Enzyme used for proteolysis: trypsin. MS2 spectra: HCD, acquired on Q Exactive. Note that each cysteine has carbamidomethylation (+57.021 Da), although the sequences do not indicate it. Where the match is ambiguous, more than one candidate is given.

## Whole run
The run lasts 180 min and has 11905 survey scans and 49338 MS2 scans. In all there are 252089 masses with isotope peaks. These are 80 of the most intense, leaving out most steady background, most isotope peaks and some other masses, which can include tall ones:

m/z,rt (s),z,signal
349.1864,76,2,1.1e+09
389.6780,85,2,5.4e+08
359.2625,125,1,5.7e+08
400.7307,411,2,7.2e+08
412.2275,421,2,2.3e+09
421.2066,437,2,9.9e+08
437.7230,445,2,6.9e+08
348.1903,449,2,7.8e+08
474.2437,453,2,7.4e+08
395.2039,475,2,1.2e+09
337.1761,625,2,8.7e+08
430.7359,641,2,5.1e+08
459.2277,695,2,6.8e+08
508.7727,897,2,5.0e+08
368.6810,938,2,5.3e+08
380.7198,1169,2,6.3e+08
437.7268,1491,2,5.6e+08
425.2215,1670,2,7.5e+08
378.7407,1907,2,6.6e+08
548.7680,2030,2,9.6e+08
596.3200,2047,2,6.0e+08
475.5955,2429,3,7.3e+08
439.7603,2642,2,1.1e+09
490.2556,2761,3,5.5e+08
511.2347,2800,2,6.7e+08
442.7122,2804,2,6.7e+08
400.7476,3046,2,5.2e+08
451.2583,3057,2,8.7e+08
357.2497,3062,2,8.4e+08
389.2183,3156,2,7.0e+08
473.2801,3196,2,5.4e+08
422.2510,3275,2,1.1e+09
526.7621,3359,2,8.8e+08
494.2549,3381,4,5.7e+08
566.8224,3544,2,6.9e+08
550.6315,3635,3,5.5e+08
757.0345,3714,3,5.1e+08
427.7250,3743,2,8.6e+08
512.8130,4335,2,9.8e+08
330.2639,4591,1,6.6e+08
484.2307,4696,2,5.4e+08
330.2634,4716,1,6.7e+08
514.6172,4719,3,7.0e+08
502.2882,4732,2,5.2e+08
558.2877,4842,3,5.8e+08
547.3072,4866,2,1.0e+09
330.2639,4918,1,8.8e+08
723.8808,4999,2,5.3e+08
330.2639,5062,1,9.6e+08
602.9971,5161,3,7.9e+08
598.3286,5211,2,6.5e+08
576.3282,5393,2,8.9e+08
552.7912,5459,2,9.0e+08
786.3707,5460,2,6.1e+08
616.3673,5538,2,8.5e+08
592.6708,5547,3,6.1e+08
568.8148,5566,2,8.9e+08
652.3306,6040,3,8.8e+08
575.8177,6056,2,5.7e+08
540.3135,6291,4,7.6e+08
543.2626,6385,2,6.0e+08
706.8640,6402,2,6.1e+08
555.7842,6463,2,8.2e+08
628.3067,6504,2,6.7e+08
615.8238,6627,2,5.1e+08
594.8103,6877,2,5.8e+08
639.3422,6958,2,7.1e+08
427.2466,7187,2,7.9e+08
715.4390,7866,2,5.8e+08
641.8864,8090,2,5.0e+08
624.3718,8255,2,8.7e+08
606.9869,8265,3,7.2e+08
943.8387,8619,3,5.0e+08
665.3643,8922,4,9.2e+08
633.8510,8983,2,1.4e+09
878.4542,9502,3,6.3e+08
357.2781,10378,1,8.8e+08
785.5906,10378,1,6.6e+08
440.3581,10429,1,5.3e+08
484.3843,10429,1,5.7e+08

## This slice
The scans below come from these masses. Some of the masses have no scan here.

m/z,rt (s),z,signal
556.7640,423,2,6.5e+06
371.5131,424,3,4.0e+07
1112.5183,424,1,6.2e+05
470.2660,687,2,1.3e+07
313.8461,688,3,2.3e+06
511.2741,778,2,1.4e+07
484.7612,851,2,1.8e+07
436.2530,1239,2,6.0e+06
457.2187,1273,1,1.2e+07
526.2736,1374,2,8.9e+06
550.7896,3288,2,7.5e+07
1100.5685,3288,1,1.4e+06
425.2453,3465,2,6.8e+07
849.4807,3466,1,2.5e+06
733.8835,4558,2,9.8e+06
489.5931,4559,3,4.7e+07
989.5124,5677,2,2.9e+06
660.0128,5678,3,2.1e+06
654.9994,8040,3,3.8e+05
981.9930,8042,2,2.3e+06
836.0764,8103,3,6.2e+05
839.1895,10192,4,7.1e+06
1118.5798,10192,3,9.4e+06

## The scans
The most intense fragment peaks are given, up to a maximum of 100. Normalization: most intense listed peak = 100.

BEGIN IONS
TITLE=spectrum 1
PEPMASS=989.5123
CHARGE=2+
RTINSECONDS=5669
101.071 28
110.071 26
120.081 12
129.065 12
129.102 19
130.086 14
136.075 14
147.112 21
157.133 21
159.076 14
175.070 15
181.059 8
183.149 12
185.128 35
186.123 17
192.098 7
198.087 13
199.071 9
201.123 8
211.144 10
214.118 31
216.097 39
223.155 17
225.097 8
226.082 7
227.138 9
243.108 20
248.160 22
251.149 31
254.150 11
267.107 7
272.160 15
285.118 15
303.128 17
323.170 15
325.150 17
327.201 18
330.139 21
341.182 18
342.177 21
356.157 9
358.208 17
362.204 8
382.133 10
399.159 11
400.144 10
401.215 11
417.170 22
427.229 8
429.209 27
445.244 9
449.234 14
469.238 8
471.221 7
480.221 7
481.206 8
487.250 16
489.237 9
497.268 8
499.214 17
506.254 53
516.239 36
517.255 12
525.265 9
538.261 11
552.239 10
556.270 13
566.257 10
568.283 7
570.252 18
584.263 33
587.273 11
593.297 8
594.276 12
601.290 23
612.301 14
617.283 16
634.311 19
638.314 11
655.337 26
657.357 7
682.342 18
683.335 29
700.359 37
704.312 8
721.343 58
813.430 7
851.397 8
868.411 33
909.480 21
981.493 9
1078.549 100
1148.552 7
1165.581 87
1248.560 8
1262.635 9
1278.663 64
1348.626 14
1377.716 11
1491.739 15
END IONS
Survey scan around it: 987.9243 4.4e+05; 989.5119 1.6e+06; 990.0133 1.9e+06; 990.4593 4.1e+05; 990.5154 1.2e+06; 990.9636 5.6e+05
Call: LASSQNVISPLFSQGSNTK (99%)
Peak annotations: 101.07 is Q immonium | 120.08 is F immonium | 129.10 is y1-H2O | 130.09 is y1-NH3 | 147.11 is y1 | 157.13 is a2 | 159.08 is internal AS | 175.07 is internal SS | 183.15 is internal PL-CO | 185.13 is b2 | 186.12 is internal NV-CO | 198.09 is internal SQ-H2O | 201.12 is internal IS | 211.14 is internal PL | 214.12 is internal NV | 216.10 is internal SQ | 243.11 is internal QN | 248.16 is y2 | 254.15 is b3-H2O | 272.16 is b3 | 285.12 is internal SSQ-H2O | 303.13 is internal SSQ | 327.20 is internal NVI | 330.14 is internal SQN | 341.18 is b4-H2O | 342.18 is internal QNV | 358.21 is internal PLF | 362.20 is y3 | 417.17 is internal SSQN | 429.21 is internal SQNV | 445.24 is internal SPLF | 449.23 is y4 | 469.24 is b5-H2O | 487.25 is b5 | 506.25 is y5 | 584.26 is b6-NH3 | 601.29 is b6 | 617.28 is y6-NH3 | 634.31 is y6 | 682.34 is b7-H2O | 683.34 is b7-NH3 | 700.36 is b7 | 704.31 is y7-NH3 | 721.34 is y7 | 868.41 is y8 | 981.49 is y9 | 1078.55 is y10 | 1148.55 is y11-NH3 | 1165.58 is y11 | 1278.66 is y12

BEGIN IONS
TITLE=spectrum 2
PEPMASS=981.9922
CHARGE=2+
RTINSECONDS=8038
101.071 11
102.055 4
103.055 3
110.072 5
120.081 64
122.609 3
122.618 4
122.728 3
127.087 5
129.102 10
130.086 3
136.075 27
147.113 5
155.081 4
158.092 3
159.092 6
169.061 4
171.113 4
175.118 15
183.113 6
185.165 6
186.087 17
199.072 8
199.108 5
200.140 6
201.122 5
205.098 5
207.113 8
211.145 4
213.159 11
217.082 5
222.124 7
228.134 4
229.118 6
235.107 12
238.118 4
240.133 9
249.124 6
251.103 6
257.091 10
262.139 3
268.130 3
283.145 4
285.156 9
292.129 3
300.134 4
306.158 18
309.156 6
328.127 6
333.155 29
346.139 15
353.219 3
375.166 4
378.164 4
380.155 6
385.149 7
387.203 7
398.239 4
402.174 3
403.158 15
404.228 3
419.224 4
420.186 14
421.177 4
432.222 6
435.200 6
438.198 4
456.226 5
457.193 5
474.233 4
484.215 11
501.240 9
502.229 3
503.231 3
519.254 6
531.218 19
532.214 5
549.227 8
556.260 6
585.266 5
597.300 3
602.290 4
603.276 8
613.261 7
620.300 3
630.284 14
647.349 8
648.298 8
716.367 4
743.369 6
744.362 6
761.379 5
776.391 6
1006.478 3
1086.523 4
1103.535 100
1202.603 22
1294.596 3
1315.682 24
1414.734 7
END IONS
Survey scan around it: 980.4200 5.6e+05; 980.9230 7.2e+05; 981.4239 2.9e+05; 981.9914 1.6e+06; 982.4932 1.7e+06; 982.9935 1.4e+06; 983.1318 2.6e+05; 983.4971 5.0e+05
Call: ESFGQVLVPTEEVIEMR (99%)
Peak annotations: 101.07 is Q immonium | 102.06 is a1 | 120.08 is F immonium | 158.09 is y1-NH3 | 171.11 is internal PT-CO | 175.12 is y1 | 185.17 is internal VL-CO | 186.09 is internal GQ | 199.07 is b2-H2O | 199.11 is internal PT | 200.14 is internal QV-CO | 201.12 is internal EV-CO | 205.10 is internal FG | 207.11 is internal SF-CO | 213.16 is internal VL | 217.08 is b2 | 228.13 is internal QV | 229.12 is internal EV | 235.11 is internal SF | 285.16 is internal GQV | 292.13 is internal SFG | 306.16 is y2 | 333.16 is internal FGQ | 346.14 is b3-H2O | 398.24 is internal GQVL | 403.16 is b4-H2O | 420.19 is internal SFGQ | 421.18 is b4 | 432.22 is internal FGQV | 435.20 is y3 | 457.19 is internal PTEE | 531.22 is b5-H2O | 549.23 is b5 | 556.26 is internal PTEEV | 620.30 is a6 | 630.28 is b6-H2O | 647.35 is y5 | 648.30 is b6 | 743.37 is b7-H2O | 744.36 is b7-NH3 | 761.38 is b7 | 776.39 is y6 | 1006.48 is y8 | 1086.52 is y9-NH3 | 1103.54 is y9 | 1202.60 is y10 | 1315.68 is y11 | 1414.73 is y12

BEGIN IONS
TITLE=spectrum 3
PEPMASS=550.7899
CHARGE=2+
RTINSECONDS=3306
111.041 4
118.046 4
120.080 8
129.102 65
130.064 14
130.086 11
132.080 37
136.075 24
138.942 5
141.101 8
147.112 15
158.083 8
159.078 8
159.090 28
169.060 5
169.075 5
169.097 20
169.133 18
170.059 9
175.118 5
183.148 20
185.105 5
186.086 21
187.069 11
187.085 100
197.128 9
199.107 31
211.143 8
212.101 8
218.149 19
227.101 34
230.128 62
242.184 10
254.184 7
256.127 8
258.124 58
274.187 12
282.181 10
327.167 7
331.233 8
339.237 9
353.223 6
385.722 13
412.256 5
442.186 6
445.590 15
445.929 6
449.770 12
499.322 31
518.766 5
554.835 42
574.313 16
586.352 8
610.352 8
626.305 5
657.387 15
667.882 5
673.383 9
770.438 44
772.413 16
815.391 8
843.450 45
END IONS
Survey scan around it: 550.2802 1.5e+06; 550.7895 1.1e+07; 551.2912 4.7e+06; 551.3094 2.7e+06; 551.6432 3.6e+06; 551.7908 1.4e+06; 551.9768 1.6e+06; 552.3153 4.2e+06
Call: AWADASPAIAK (99%)
Peak annotations: 129.10 is y1-H2O | 130.09 is y1-NH3 | 147.11 is y1 | 159.09 is W immonium | 218.15 is y2 | 230.13 is a2 | 256.13 is internal ASP | 258.12 is b2 | 282.18 is internal PAI | 327.17 is internal ASPA | 331.23 is y3 | 499.32 is y5 | 586.35 is y6 | 657.39 is y7 | 772.41 is y8 | 843.45 is y9

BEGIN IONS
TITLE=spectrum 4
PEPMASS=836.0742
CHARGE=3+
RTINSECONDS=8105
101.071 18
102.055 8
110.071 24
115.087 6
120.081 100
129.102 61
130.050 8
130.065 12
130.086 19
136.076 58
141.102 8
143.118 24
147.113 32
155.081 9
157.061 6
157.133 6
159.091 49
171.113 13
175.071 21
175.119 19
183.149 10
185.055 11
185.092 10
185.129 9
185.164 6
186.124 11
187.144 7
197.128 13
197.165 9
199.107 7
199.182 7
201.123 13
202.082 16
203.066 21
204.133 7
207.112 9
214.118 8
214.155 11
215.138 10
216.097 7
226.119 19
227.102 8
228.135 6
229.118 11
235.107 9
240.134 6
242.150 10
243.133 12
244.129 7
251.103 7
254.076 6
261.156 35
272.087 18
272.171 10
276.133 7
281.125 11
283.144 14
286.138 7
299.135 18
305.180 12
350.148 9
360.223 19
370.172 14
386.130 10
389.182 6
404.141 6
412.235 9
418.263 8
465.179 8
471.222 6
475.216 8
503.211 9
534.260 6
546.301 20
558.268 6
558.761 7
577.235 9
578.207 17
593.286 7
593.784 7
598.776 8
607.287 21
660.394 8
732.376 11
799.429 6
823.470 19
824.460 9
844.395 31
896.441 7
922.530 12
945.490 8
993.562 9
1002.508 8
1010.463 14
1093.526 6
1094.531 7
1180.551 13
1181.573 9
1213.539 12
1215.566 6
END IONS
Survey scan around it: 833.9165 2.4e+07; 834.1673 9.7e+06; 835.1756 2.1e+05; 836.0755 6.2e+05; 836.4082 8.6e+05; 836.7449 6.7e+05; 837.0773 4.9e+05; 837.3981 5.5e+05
Call: FYEHGPLPSNAIGIDYWWVNK (99%)
Peak annotations: 102.06 is E immonium | 110.07 is H immonium | 120.08 is F immonium | 129.10 is y1-H2O | 130.09 is y1-NH3 | 136.08 is Y immonium | 147.11 is y1 | 159.09 is W immonium | 242.15 is internal AIG | 244.13 is y2-NH3 | 261.16 is y2 | 281.13 is internal PSN-H2O | 283.14 is a2 | 286.14 is internal GID | 299.14 is internal PSN | 360.22 is y3 | 370.17 is internal PSNA | 471.22 is b8++ | 546.30 is y4 | 577.24 is b4 | 598.78 is b11-NH3++ | 607.29 is b11++ | 732.38 is y5 | 844.40 is b7 | 1010.46 is y7 | 1180.55 is b20++ | 1213.54 is b11

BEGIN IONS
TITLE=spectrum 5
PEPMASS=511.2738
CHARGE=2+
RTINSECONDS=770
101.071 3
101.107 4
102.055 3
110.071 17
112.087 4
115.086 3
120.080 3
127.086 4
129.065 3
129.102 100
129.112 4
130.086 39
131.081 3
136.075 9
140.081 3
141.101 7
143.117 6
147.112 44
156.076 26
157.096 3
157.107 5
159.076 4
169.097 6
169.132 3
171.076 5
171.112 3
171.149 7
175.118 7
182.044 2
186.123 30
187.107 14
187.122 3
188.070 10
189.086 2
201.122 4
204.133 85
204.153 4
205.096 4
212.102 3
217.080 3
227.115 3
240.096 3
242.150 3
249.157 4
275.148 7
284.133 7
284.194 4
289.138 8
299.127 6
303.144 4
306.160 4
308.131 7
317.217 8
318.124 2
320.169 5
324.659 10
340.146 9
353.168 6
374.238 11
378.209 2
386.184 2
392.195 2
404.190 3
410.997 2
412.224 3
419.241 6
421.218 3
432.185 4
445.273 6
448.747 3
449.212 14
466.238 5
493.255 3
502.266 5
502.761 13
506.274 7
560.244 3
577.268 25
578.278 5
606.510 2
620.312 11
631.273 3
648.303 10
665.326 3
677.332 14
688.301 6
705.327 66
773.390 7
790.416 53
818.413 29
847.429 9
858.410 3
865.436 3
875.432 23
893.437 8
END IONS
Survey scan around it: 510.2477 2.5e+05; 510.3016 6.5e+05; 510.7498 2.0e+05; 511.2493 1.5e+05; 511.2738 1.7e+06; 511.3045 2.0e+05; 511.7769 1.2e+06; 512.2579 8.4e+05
Call: RYEQAGLGK (99%)
Peak annotations: 101.07 is Q immonium | 101.11 is K immonium | 102.06 is E immonium | 112.09 is R-NH3 immonium | 129.07 is internal AG | 129.10 is y1-H2O | 129.11 is a1 | 130.09 is y1-NH3 | 136.08 is Y immonium | 143.12 is internal GL-CO | 147.11 is y1 | 171.11 is internal GL | 186.12 is y2-H2O | 187.11 is y2-NH3 | 204.13 is y2 | 242.15 is internal AGL | 289.14 is b4++ | 303.14 is b2-NH3 | 317.22 is y3 | 320.17 is b2 | 324.66 is b5++ | 353.17 is b6++ | 374.24 is y4 | 421.22 is a3 | 432.19 is b3-NH3 | 445.27 is y5 | 449.21 is b3 | 502.27 is precursor-H2O++ | 502.76 is precursor-NH3++ | 560.24 is b4-NH3 | 577.27 is b4 | 620.31 is a5 | 648.30 is b5 | 677.33 is a6 | 688.30 is b6-NH3 | 705.33 is b6 | 790.42 is a7 | 818.41 is b7 | 847.43 is y8-H2O | 858.41 is b8-NH3 | 865.44 is y8 | 875.43 is b8

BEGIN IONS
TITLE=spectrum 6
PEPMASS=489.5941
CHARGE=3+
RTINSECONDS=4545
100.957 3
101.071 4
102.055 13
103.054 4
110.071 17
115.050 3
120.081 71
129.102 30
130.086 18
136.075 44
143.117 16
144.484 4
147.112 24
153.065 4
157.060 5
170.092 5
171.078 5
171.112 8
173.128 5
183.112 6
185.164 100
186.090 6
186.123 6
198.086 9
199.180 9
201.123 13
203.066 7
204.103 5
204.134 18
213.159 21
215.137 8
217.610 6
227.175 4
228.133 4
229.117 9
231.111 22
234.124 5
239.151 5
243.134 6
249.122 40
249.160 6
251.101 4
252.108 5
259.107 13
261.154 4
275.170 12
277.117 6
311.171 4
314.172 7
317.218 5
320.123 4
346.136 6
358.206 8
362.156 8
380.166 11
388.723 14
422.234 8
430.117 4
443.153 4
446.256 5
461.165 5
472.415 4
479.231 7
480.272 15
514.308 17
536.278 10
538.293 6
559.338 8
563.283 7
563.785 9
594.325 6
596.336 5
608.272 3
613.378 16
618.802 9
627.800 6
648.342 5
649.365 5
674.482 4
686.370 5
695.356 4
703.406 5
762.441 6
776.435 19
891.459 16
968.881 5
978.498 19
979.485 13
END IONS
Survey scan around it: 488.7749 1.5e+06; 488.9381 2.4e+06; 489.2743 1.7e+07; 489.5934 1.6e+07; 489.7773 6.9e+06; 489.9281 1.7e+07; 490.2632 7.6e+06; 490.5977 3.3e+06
Call: LVEFSDYVRPNK (99%)
Peak annotations: 102.06 is E immonium | 120.08 is F immonium | 129.10 is y1-H2O | 130.09 is y1-NH3 | 136.08 is Y immonium | 147.11 is y1 | 185.16 is a2 | 201.12 is internal VE-CO | 203.07 is internal SD | 213.16 is b2 | 229.12 is internal VE | 249.12 is internal EF-CO | 259.11 is internal EF-H2O | 261.15 is y2 | 277.12 is internal EF | 358.21 is y3 | 388.72 is y6++ | 514.31 is y4 | 563.28 is y9++ | 563.79 is y9++ 13C | 613.38 is y5 | 618.80 is y10-H2O++ | 627.80 is y10++ | 776.44 is y6 | 891.46 is y7 | 978.50 is y8

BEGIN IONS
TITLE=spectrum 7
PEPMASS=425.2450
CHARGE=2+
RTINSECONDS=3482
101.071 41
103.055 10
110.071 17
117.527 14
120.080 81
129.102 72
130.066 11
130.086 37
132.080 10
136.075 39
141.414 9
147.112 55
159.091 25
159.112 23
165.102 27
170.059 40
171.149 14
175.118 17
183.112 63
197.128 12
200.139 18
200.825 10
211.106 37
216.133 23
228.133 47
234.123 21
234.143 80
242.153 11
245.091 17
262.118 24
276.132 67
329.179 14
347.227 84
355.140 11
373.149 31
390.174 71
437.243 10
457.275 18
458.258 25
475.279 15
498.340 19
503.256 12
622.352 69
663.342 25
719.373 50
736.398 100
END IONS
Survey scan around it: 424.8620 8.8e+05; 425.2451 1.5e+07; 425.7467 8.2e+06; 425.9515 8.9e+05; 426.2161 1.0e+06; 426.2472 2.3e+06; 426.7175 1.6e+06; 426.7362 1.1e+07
Call: INFQLSK (90%) / LNFQISK (5%)
The I/L forms fit the peaks equally well.
Peak annotations (best match): 101.07 is Q immonium | 120.08 is F immonium | 129.10 is y1-H2O | 130.09 is y1-NH3 | 147.11 is y1 | 200.14 is a2 | 211.11 is b2-NH3 | 216.13 is y2-H2O | 228.13 is b2 | 234.12 is internal NF-CO | 234.14 is y2 | 262.12 is internal NF | 276.13 is internal FQ | 329.18 is internal QLS | 347.23 is y3 | 390.17 is internal NFQ | 457.28 is y4-H2O | 458.26 is y4-NH3 | 475.28 is y4 | 503.26 is b4 | 622.35 is y5 | 719.37 is y6-NH3 | 736.40 is y6

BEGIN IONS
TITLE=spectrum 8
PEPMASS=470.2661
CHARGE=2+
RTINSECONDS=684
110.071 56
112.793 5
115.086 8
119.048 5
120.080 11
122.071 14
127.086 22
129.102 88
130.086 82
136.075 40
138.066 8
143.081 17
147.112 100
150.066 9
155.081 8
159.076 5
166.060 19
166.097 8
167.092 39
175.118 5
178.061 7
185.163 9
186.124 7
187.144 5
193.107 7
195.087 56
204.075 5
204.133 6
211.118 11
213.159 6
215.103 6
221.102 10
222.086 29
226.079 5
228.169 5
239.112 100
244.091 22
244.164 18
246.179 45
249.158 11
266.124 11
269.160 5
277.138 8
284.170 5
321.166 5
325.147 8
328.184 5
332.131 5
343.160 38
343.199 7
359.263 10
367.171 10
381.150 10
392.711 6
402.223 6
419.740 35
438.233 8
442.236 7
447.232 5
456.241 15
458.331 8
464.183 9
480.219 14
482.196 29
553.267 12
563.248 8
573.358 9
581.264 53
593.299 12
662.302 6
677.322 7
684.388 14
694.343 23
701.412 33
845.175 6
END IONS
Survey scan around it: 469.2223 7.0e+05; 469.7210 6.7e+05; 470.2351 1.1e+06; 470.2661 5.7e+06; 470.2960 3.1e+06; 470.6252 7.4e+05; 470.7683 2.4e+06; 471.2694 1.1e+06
Call: THQDVIVK (99%)
Peak annotations: 110.07 is H immonium | 129.10 is y1-H2O | 130.09 is y1-NH3 | 147.11 is y1 | 185.16 is internal VI-CO | 211.12 is a2 | 213.16 is internal VI | 215.10 is internal DV | 221.10 is b2-H2O | 228.17 is y2-H2O | 239.11 is b2 | 244.09 is internal QD | 246.18 is y2 | 266.12 is internal HQ | 328.18 is internal DVI | 343.16 is internal QDV | 359.26 is y3 | 367.17 is b3 | 381.15 is internal HQD | 419.74 is y7++ | 456.24 is internal QDVI | 458.33 is y4 | 464.18 is b4-H2O | 480.22 is internal HQDV | 482.20 is b4 | 553.27 is a5 | 573.36 is y5 | 581.26 is b5 | 677.32 is b6-NH3 | 684.39 is y6-NH3 | 694.34 is b6 | 701.41 is y6

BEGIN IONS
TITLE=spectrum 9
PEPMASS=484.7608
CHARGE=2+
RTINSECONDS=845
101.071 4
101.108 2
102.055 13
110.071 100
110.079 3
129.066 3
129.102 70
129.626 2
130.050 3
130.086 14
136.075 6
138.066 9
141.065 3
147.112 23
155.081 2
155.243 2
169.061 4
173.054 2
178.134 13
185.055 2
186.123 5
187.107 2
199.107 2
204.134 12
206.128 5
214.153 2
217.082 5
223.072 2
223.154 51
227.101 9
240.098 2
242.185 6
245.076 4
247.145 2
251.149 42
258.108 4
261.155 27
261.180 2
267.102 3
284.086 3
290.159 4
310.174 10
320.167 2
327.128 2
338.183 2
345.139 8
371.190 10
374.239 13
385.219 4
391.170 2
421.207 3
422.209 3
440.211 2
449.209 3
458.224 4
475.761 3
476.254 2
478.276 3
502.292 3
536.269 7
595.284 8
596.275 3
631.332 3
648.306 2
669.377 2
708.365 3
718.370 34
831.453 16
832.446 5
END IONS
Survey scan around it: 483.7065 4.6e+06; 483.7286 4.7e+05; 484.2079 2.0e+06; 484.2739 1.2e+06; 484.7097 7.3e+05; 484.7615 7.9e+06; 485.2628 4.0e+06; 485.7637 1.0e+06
Call: HLSEQLGGK (99%)
Peak annotations: 101.07 is Q immonium | 101.11 is K immonium | 102.06 is E immonium | 110.07 is H immonium | 129.10 is y1-H2O | 130.09 is y1-NH3 | 147.11 is y1 | 186.12 is y2-H2O | 187.11 is y2-NH3 | 204.13 is y2 | 217.08 is internal SE | 223.15 is a2 | 240.10 is internal EQ-H2O | 251.15 is b2 | 258.11 is internal EQ | 261.16 is y3 | 320.17 is b3-H2O | 327.13 is internal SEQ-H2O | 338.18 is b3 | 345.14 is internal SEQ | 371.19 is internal EQL | 374.24 is y4 | 449.21 is b4-H2O | 458.22 is internal LSEQ | 502.29 is y5 | 595.28 is b5 | 631.33 is y6 | 708.37 is b6 | 718.37 is y7 | 831.45 is y8

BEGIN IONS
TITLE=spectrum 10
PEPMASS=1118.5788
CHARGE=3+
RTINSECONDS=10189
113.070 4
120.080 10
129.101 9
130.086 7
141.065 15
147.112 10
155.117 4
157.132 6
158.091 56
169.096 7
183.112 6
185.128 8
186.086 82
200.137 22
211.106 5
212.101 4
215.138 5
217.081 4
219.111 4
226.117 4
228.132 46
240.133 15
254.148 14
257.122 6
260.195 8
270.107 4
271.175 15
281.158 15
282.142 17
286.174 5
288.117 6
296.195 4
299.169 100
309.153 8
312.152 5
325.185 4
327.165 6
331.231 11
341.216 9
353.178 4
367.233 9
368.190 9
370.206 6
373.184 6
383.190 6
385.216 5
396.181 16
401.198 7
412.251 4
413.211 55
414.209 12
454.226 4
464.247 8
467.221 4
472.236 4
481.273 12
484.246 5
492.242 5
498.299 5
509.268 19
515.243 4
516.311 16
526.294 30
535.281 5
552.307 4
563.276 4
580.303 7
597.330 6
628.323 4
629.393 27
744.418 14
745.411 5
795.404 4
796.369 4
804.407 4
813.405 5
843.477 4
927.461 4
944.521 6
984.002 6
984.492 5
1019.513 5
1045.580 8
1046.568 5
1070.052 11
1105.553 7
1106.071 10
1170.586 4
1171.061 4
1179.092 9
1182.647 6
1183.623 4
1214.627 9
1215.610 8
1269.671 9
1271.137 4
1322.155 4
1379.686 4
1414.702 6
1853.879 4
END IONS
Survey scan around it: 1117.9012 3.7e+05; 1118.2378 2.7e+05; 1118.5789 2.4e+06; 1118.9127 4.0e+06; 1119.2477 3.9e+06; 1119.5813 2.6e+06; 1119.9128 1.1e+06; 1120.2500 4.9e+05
Call: NALNIADTLAFATALNDQNLSHTTVDLGQALK (99%)
Peak annotations: 120.08 is F immonium | 129.10 is y1-H2O | 130.09 is y1-NH3 | 147.11 is y1 | 157.13 is internal AL-CO | 158.09 is a2 | 185.13 is internal AL | 186.09 is b2 | 200.14 is internal LN-CO | 215.14 is internal TL | 217.08 is internal DT | 219.11 is internal AF | 228.13 is internal LN | 257.12 is internal GQA | 260.20 is y2 | 270.11 is internal ADT-H2O | 271.18 is a3 | 281.16 is b3-H2O | 282.14 is b3-NH3 | 286.17 is internal TLA | 288.12 is internal ADT | 299.17 is b3 | 331.23 is y3 | 341.22 is internal LNI | 370.21 is internal LGQA | 385.22 is a4 | 396.18 is b4-NH3 | 401.20 is internal IADT | 412.25 is internal ALNI | 413.21 is b4 | 498.30 is a5 | 509.27 is b5-NH3 | 516.31 is y5 | 526.29 is b5 | 580.30 is b6-NH3 | 597.33 is b6 | 629.39 is y6 | 744.42 is y7 | 796.37 is b8-NH3 | 813.41 is b8 | 927.46 is y17++ | 984.00 is y18++ | 1045.58 is y10 | 1070.05 is y20++ | 1170.59 is y22-NH3++ | 1179.09 is y22++ | 1182.65 is y11 | 1214.63 is y23++ | 1269.67 is y12 | 1414.70 is y27++

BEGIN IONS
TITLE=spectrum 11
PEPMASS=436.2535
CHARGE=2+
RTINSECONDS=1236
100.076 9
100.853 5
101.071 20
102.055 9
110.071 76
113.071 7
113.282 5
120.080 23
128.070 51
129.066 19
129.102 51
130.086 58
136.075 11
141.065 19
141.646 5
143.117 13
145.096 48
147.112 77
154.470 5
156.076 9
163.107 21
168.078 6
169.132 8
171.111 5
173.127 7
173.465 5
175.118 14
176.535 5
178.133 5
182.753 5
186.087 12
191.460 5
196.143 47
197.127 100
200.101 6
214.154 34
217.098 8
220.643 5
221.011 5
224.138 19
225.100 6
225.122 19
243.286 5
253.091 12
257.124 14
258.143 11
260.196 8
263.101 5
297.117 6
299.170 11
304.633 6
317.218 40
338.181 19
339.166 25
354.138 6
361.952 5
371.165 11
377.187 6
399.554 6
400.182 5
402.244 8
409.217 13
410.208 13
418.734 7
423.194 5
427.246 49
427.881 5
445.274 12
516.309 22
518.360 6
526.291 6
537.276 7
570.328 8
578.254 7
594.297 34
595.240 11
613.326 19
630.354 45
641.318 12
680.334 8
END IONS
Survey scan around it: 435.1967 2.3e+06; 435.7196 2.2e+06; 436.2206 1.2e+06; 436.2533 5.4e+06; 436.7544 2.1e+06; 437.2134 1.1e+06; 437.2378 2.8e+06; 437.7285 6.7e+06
Call: QLNAQGIK (98%)
Peak annotations: 101.07 is a1 | 129.10 is y1-H2O | 130.09 is y1-NH3 | 147.11 is y1 | 214.15 is a2 | 224.14 is b2-H2O | 225.12 is b2-NH3 | 257.12 is internal AQG | 260.20 is y2 | 299.17 is internal LNA | 317.22 is y3 | 338.18 is b3-H2O | 339.17 is b3-NH3 | 371.17 is internal NAQG | 409.22 is b4-H2O | 427.25 is precursor-H2O++ | 445.27 is y4 | 516.31 is y5 | 537.28 is b5-H2O | 594.30 is b6-H2O | 613.33 is y6-NH3 | 630.35 is y6

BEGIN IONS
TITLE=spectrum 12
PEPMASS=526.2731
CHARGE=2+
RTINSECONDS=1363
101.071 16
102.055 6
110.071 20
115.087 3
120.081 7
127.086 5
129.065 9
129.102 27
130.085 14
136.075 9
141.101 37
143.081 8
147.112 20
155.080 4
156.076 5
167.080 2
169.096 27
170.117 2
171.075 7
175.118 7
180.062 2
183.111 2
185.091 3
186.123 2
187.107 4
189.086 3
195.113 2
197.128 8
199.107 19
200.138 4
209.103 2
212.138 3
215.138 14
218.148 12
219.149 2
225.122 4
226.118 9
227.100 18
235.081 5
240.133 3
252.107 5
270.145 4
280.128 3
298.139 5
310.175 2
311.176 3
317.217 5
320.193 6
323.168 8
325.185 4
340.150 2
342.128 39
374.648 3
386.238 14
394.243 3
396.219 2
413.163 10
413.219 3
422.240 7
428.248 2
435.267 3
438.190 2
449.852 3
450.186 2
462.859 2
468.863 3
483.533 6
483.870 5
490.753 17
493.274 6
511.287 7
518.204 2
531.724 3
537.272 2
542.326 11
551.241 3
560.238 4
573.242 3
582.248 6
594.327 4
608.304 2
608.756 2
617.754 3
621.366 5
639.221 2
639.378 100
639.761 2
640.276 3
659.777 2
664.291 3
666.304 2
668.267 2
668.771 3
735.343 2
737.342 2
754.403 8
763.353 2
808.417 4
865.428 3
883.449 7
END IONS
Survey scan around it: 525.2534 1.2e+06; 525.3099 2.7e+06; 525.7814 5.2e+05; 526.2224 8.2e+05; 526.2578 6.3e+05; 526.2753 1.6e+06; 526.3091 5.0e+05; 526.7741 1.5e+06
Call: APEDPPQVAK (99%)
Peak annotations: 101.07 is Q immonium | 102.06 is E immonium | 129.10 is y1-H2O | 130.09 is y1-NH3 | 141.10 is a2 | 147.11 is y1 | 169.10 is b2 | 200.14 is y2-H2O | 218.15 is y2 | 270.15 is a3 | 280.13 is b3-H2O | 298.14 is b3 | 317.22 is y3 | 320.19 is y6++ | 323.17 is internal PPQ | 325.19 is internal PQV | 342.13 is internal PED | 396.22 is internal PQVA | 413.16 is b4 | 422.24 is internal PPQV | 428.25 is y4-NH3 | 490.75 is y9++ | 493.27 is internal PPQVA | 542.33 is y5 | 639.38 is y6 | 664.29 is internal PEDPPQ | 754.40 is y7 | 865.43 is y8-H2O | 883.45 is y8

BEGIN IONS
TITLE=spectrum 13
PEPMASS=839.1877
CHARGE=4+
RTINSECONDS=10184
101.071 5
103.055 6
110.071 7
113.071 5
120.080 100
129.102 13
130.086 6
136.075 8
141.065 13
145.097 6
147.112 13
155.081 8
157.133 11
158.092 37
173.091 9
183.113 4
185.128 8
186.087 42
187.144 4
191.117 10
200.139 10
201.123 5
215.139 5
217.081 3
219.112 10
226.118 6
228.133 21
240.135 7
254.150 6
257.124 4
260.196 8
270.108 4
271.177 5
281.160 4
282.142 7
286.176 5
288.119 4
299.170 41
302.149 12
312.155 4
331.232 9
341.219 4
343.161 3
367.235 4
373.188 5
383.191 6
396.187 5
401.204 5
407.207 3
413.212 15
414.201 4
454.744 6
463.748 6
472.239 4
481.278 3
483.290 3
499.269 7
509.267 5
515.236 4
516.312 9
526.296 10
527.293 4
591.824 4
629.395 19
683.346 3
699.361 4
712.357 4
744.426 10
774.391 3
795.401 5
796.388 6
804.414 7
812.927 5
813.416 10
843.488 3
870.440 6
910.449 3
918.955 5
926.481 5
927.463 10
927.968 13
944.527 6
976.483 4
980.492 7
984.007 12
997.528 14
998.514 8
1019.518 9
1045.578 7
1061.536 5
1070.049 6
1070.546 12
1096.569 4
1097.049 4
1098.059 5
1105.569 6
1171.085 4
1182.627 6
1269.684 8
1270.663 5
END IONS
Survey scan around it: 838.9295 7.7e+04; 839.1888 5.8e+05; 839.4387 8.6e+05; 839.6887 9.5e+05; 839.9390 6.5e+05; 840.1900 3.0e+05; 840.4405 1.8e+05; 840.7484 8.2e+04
The same neutral mass as scan 10, at another charge and at about the same time. Recurring here: scan 10's y6, y7, y10, y11, y12, y17++, y18++ and y20++.
Call: NALNIADTLAFATALNDQNLSHTTVDLGQALK (99%)
Peak annotations: 101.07 is Q immonium | 110.07 is H immonium | 120.08 is F immonium | 129.10 is y1-H2O | 130.09 is y1-NH3 | 145.10 is internal AT-CO | 147.11 is y1 | 155.08 is internal AT-H2O | 157.13 is internal AL-CO | 158.09 is a2 | 173.09 is internal AT | 183.11 is internal LS-H2O | 185.13 is internal AL | 186.09 is b2 | 187.14 is internal TL-CO | 191.12 is internal AF-CO | 200.14 is internal LN-CO | 201.12 is internal LS | 215.14 is internal TL | 217.08 is internal DT | 219.11 is internal AF | 228.13 is internal LN | 257.12 is internal GQA | 260.20 is y2 | 270.11 is internal ADT-H2O | 271.18 is a3 | 281.16 is b3-H2O | 282.14 is b3-NH3 | 286.18 is internal TLA | 288.12 is internal ADT | 299.17 is b3 | 331.23 is y3 | 341.22 is internal LNI | 343.16 is internal LND | 396.19 is b4-NH3 | 413.21 is b4 | 509.27 is b5-NH3 | 516.31 is y5 | 526.30 is b5 | 591.82 is y11++ | 629.40 is y6 | 712.36 is b7 | 744.43 is y7 | 795.40 is b8-H2O | 796.39 is b8-NH3 | 804.41 is y15-NH3++ | 812.93 is y15++ | 813.42 is b8 | 843.49 is y8 | 870.44 is y16++ | 918.96 is y17-NH3++ | 926.48 is b9 | 927.46 is y17++ | 927.97 is y17++ 13C | 944.53 is y9 | 980.49 is b10-NH3 | 984.01 is y18++ | 997.53 is b10 | 1019.52 is y19++ | 1045.58 is y10 | 1061.54 is y20-NH3++ | 1070.05 is y20++ | 1070.55 is y20++ 13C | 1096.57 is y21-H2O++ | 1097.05 is y21-NH3++ | 1105.57 is y21++ | 1182.63 is y11 | 1269.68 is y12

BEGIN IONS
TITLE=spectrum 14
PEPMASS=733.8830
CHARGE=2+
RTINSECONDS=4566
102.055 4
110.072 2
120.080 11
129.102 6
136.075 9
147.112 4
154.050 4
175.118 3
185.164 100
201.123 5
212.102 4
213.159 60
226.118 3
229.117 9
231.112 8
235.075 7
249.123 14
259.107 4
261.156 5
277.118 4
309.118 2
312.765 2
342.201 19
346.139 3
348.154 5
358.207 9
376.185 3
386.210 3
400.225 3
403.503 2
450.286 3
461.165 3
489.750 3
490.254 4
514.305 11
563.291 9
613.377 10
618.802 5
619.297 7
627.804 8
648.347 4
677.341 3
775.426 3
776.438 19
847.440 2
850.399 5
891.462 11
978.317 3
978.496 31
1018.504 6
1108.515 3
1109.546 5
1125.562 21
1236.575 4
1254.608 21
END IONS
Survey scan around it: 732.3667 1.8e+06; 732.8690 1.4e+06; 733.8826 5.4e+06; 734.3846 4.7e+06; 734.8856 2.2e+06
Same neutral mass as scan 6, in a different charge state and at about the same time. Shared peaks include that scan's y3, y4, y5, y6, y7, y8, y9++ and y10++.
Call: LVEFSDYVRPNK (99%)
Peak annotations: 102.06 is E immonium | 120.08 is F immonium | 129.10 is y1-H2O | 136.08 is Y immonium | 147.11 is y1 | 185.16 is a2 | 201.12 is internal VE-CO | 212.10 is internal PN | 213.16 is b2 | 229.12 is internal VE | 249.12 is internal EF-CO | 259.11 is internal EF-H2O | 261.16 is y2 | 277.12 is internal EF | 342.20 is b3 | 358.21 is y3 | 376.19 is internal VEF | 489.75 is y8++ | 514.31 is y4 | 563.29 is y9++ | 613.38 is y5 | 618.80 is y10-H2O++ | 619.30 is y10-NH3++ | 627.80 is y10++ | 677.34 is y11++ | 776.44 is y6 | 891.46 is y7 | 978.50 is y8 | 1109.55 is b9 | 1125.56 is y9 | 1254.61 is y10

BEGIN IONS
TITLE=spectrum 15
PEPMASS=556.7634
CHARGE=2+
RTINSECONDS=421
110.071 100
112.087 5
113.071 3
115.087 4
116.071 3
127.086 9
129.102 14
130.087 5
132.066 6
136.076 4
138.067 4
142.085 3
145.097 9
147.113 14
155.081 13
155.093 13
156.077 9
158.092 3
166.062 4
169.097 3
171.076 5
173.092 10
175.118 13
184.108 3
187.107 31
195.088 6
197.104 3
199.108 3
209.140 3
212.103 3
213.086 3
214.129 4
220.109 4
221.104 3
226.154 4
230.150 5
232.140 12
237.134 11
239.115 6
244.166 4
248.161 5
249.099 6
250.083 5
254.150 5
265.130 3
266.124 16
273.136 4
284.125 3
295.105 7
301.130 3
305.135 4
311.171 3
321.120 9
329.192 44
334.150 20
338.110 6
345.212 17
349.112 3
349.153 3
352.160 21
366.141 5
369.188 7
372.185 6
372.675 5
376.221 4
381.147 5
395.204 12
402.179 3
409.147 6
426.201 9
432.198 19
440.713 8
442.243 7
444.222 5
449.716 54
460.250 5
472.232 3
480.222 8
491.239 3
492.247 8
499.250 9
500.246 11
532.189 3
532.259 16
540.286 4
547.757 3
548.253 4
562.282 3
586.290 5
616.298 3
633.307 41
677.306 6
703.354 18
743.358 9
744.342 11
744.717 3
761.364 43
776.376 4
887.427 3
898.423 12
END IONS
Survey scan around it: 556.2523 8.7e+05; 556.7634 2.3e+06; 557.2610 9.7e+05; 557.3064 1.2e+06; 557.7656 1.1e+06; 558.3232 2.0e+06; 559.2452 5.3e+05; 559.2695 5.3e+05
Call: DVHQTHYGR (99%)
Peak annotations: 110.07 is H immonium | 112.09 is R-NH3 immonium | 136.08 is Y immonium | 158.09 is y1-NH3 | 175.12 is y1 | 187.11 is a2 | 209.14 is internal VH-CO | 214.13 is y2-H2O | 232.14 is y2 | 237.13 is internal VH | 266.12 is internal HQ | 273.14 is internal HY-CO | 301.13 is internal HY | 334.15 is b3-H2O | 352.16 is b3 | 372.19 is y6-H2O++ | 372.68 is y6-NH3++ | 395.20 is y3 | 402.18 is internal THY | 432.20 is b7-H2O++ | 440.71 is y7-H2O++ | 449.72 is y7++ | 480.22 is b4 | 499.25 is y8++ | 532.26 is y4 | 547.76 is precursor-H2O++ | 548.25 is precursor-NH3++ | 633.31 is y5 | 743.36 is y6-H2O | 744.34 is y6-NH3 | 761.36 is y6 | 898.42 is y7

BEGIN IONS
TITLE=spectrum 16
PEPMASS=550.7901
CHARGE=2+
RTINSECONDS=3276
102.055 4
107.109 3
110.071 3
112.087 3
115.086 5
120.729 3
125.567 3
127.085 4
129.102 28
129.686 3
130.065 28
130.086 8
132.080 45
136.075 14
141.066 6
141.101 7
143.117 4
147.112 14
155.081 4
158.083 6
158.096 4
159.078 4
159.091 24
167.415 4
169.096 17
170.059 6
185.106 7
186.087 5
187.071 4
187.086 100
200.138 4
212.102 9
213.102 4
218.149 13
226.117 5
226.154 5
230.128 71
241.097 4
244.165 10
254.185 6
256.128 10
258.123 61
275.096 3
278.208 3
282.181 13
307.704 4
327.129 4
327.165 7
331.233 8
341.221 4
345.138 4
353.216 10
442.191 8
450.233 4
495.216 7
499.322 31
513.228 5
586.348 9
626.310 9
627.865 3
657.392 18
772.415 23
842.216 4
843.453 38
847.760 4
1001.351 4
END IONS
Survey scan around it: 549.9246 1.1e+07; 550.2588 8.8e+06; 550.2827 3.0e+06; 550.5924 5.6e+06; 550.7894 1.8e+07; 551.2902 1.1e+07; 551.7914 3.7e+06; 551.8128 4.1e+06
The same precursor as scan 3. The peaks in common include that scan's y1, y2, y3, y5, y6, y7, y8 and y9.
Call: AWADASPAIAK (98%)
Peak annotations: 129.10 is y1-H2O | 130.09 is y1-NH3 | 147.11 is y1 | 159.09 is W immonium | 200.14 is y2-H2O | 218.15 is y2 | 230.13 is a2 | 256.13 is internal ASP | 258.12 is b2 | 282.18 is internal PAI | 327.17 is internal ASPA | 331.23 is y3 | 345.14 is internal ADAS | 353.22 is internal PAIA | 499.32 is y5 | 586.35 is y6 | 657.39 is y7 | 772.42 is y8 | 843.45 is y9

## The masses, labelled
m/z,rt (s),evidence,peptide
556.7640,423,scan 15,DVHQTHYGR
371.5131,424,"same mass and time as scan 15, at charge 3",DVHQTHYGR
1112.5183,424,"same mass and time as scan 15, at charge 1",DVHQTHYGR
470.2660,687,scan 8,THQDVIVK
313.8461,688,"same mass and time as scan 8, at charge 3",THQDVIVK
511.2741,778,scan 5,RYEQAGLGK
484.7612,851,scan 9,HLSEQLGGK
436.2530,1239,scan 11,QLNAQGIK
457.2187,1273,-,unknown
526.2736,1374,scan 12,APEDPPQVAK
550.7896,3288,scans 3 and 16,AWADASPAIAK
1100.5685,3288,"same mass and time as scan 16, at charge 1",AWADASPAIAK
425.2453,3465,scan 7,INFQLSK
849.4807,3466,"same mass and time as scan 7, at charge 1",INFQLSK
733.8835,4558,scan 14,LVEFSDYVRPNK
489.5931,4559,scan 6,LVEFSDYVRPNK
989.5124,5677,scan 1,LASSQNVISPLFSQGSNTK
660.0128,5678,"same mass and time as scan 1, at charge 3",LASSQNVISPLFSQGSNTK
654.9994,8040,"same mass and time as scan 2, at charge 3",ESFGQVLVPTEEVIEMR
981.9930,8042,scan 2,ESFGQVLVPTEEVIEMR
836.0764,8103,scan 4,FYEHGPLPSNAIGIDYWWVNK
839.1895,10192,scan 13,NALNIADTLAFATALNDQNLSHTTVDLGQALK
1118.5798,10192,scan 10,NALNIADTLAFATALNDQNLSHTTVDLGQALK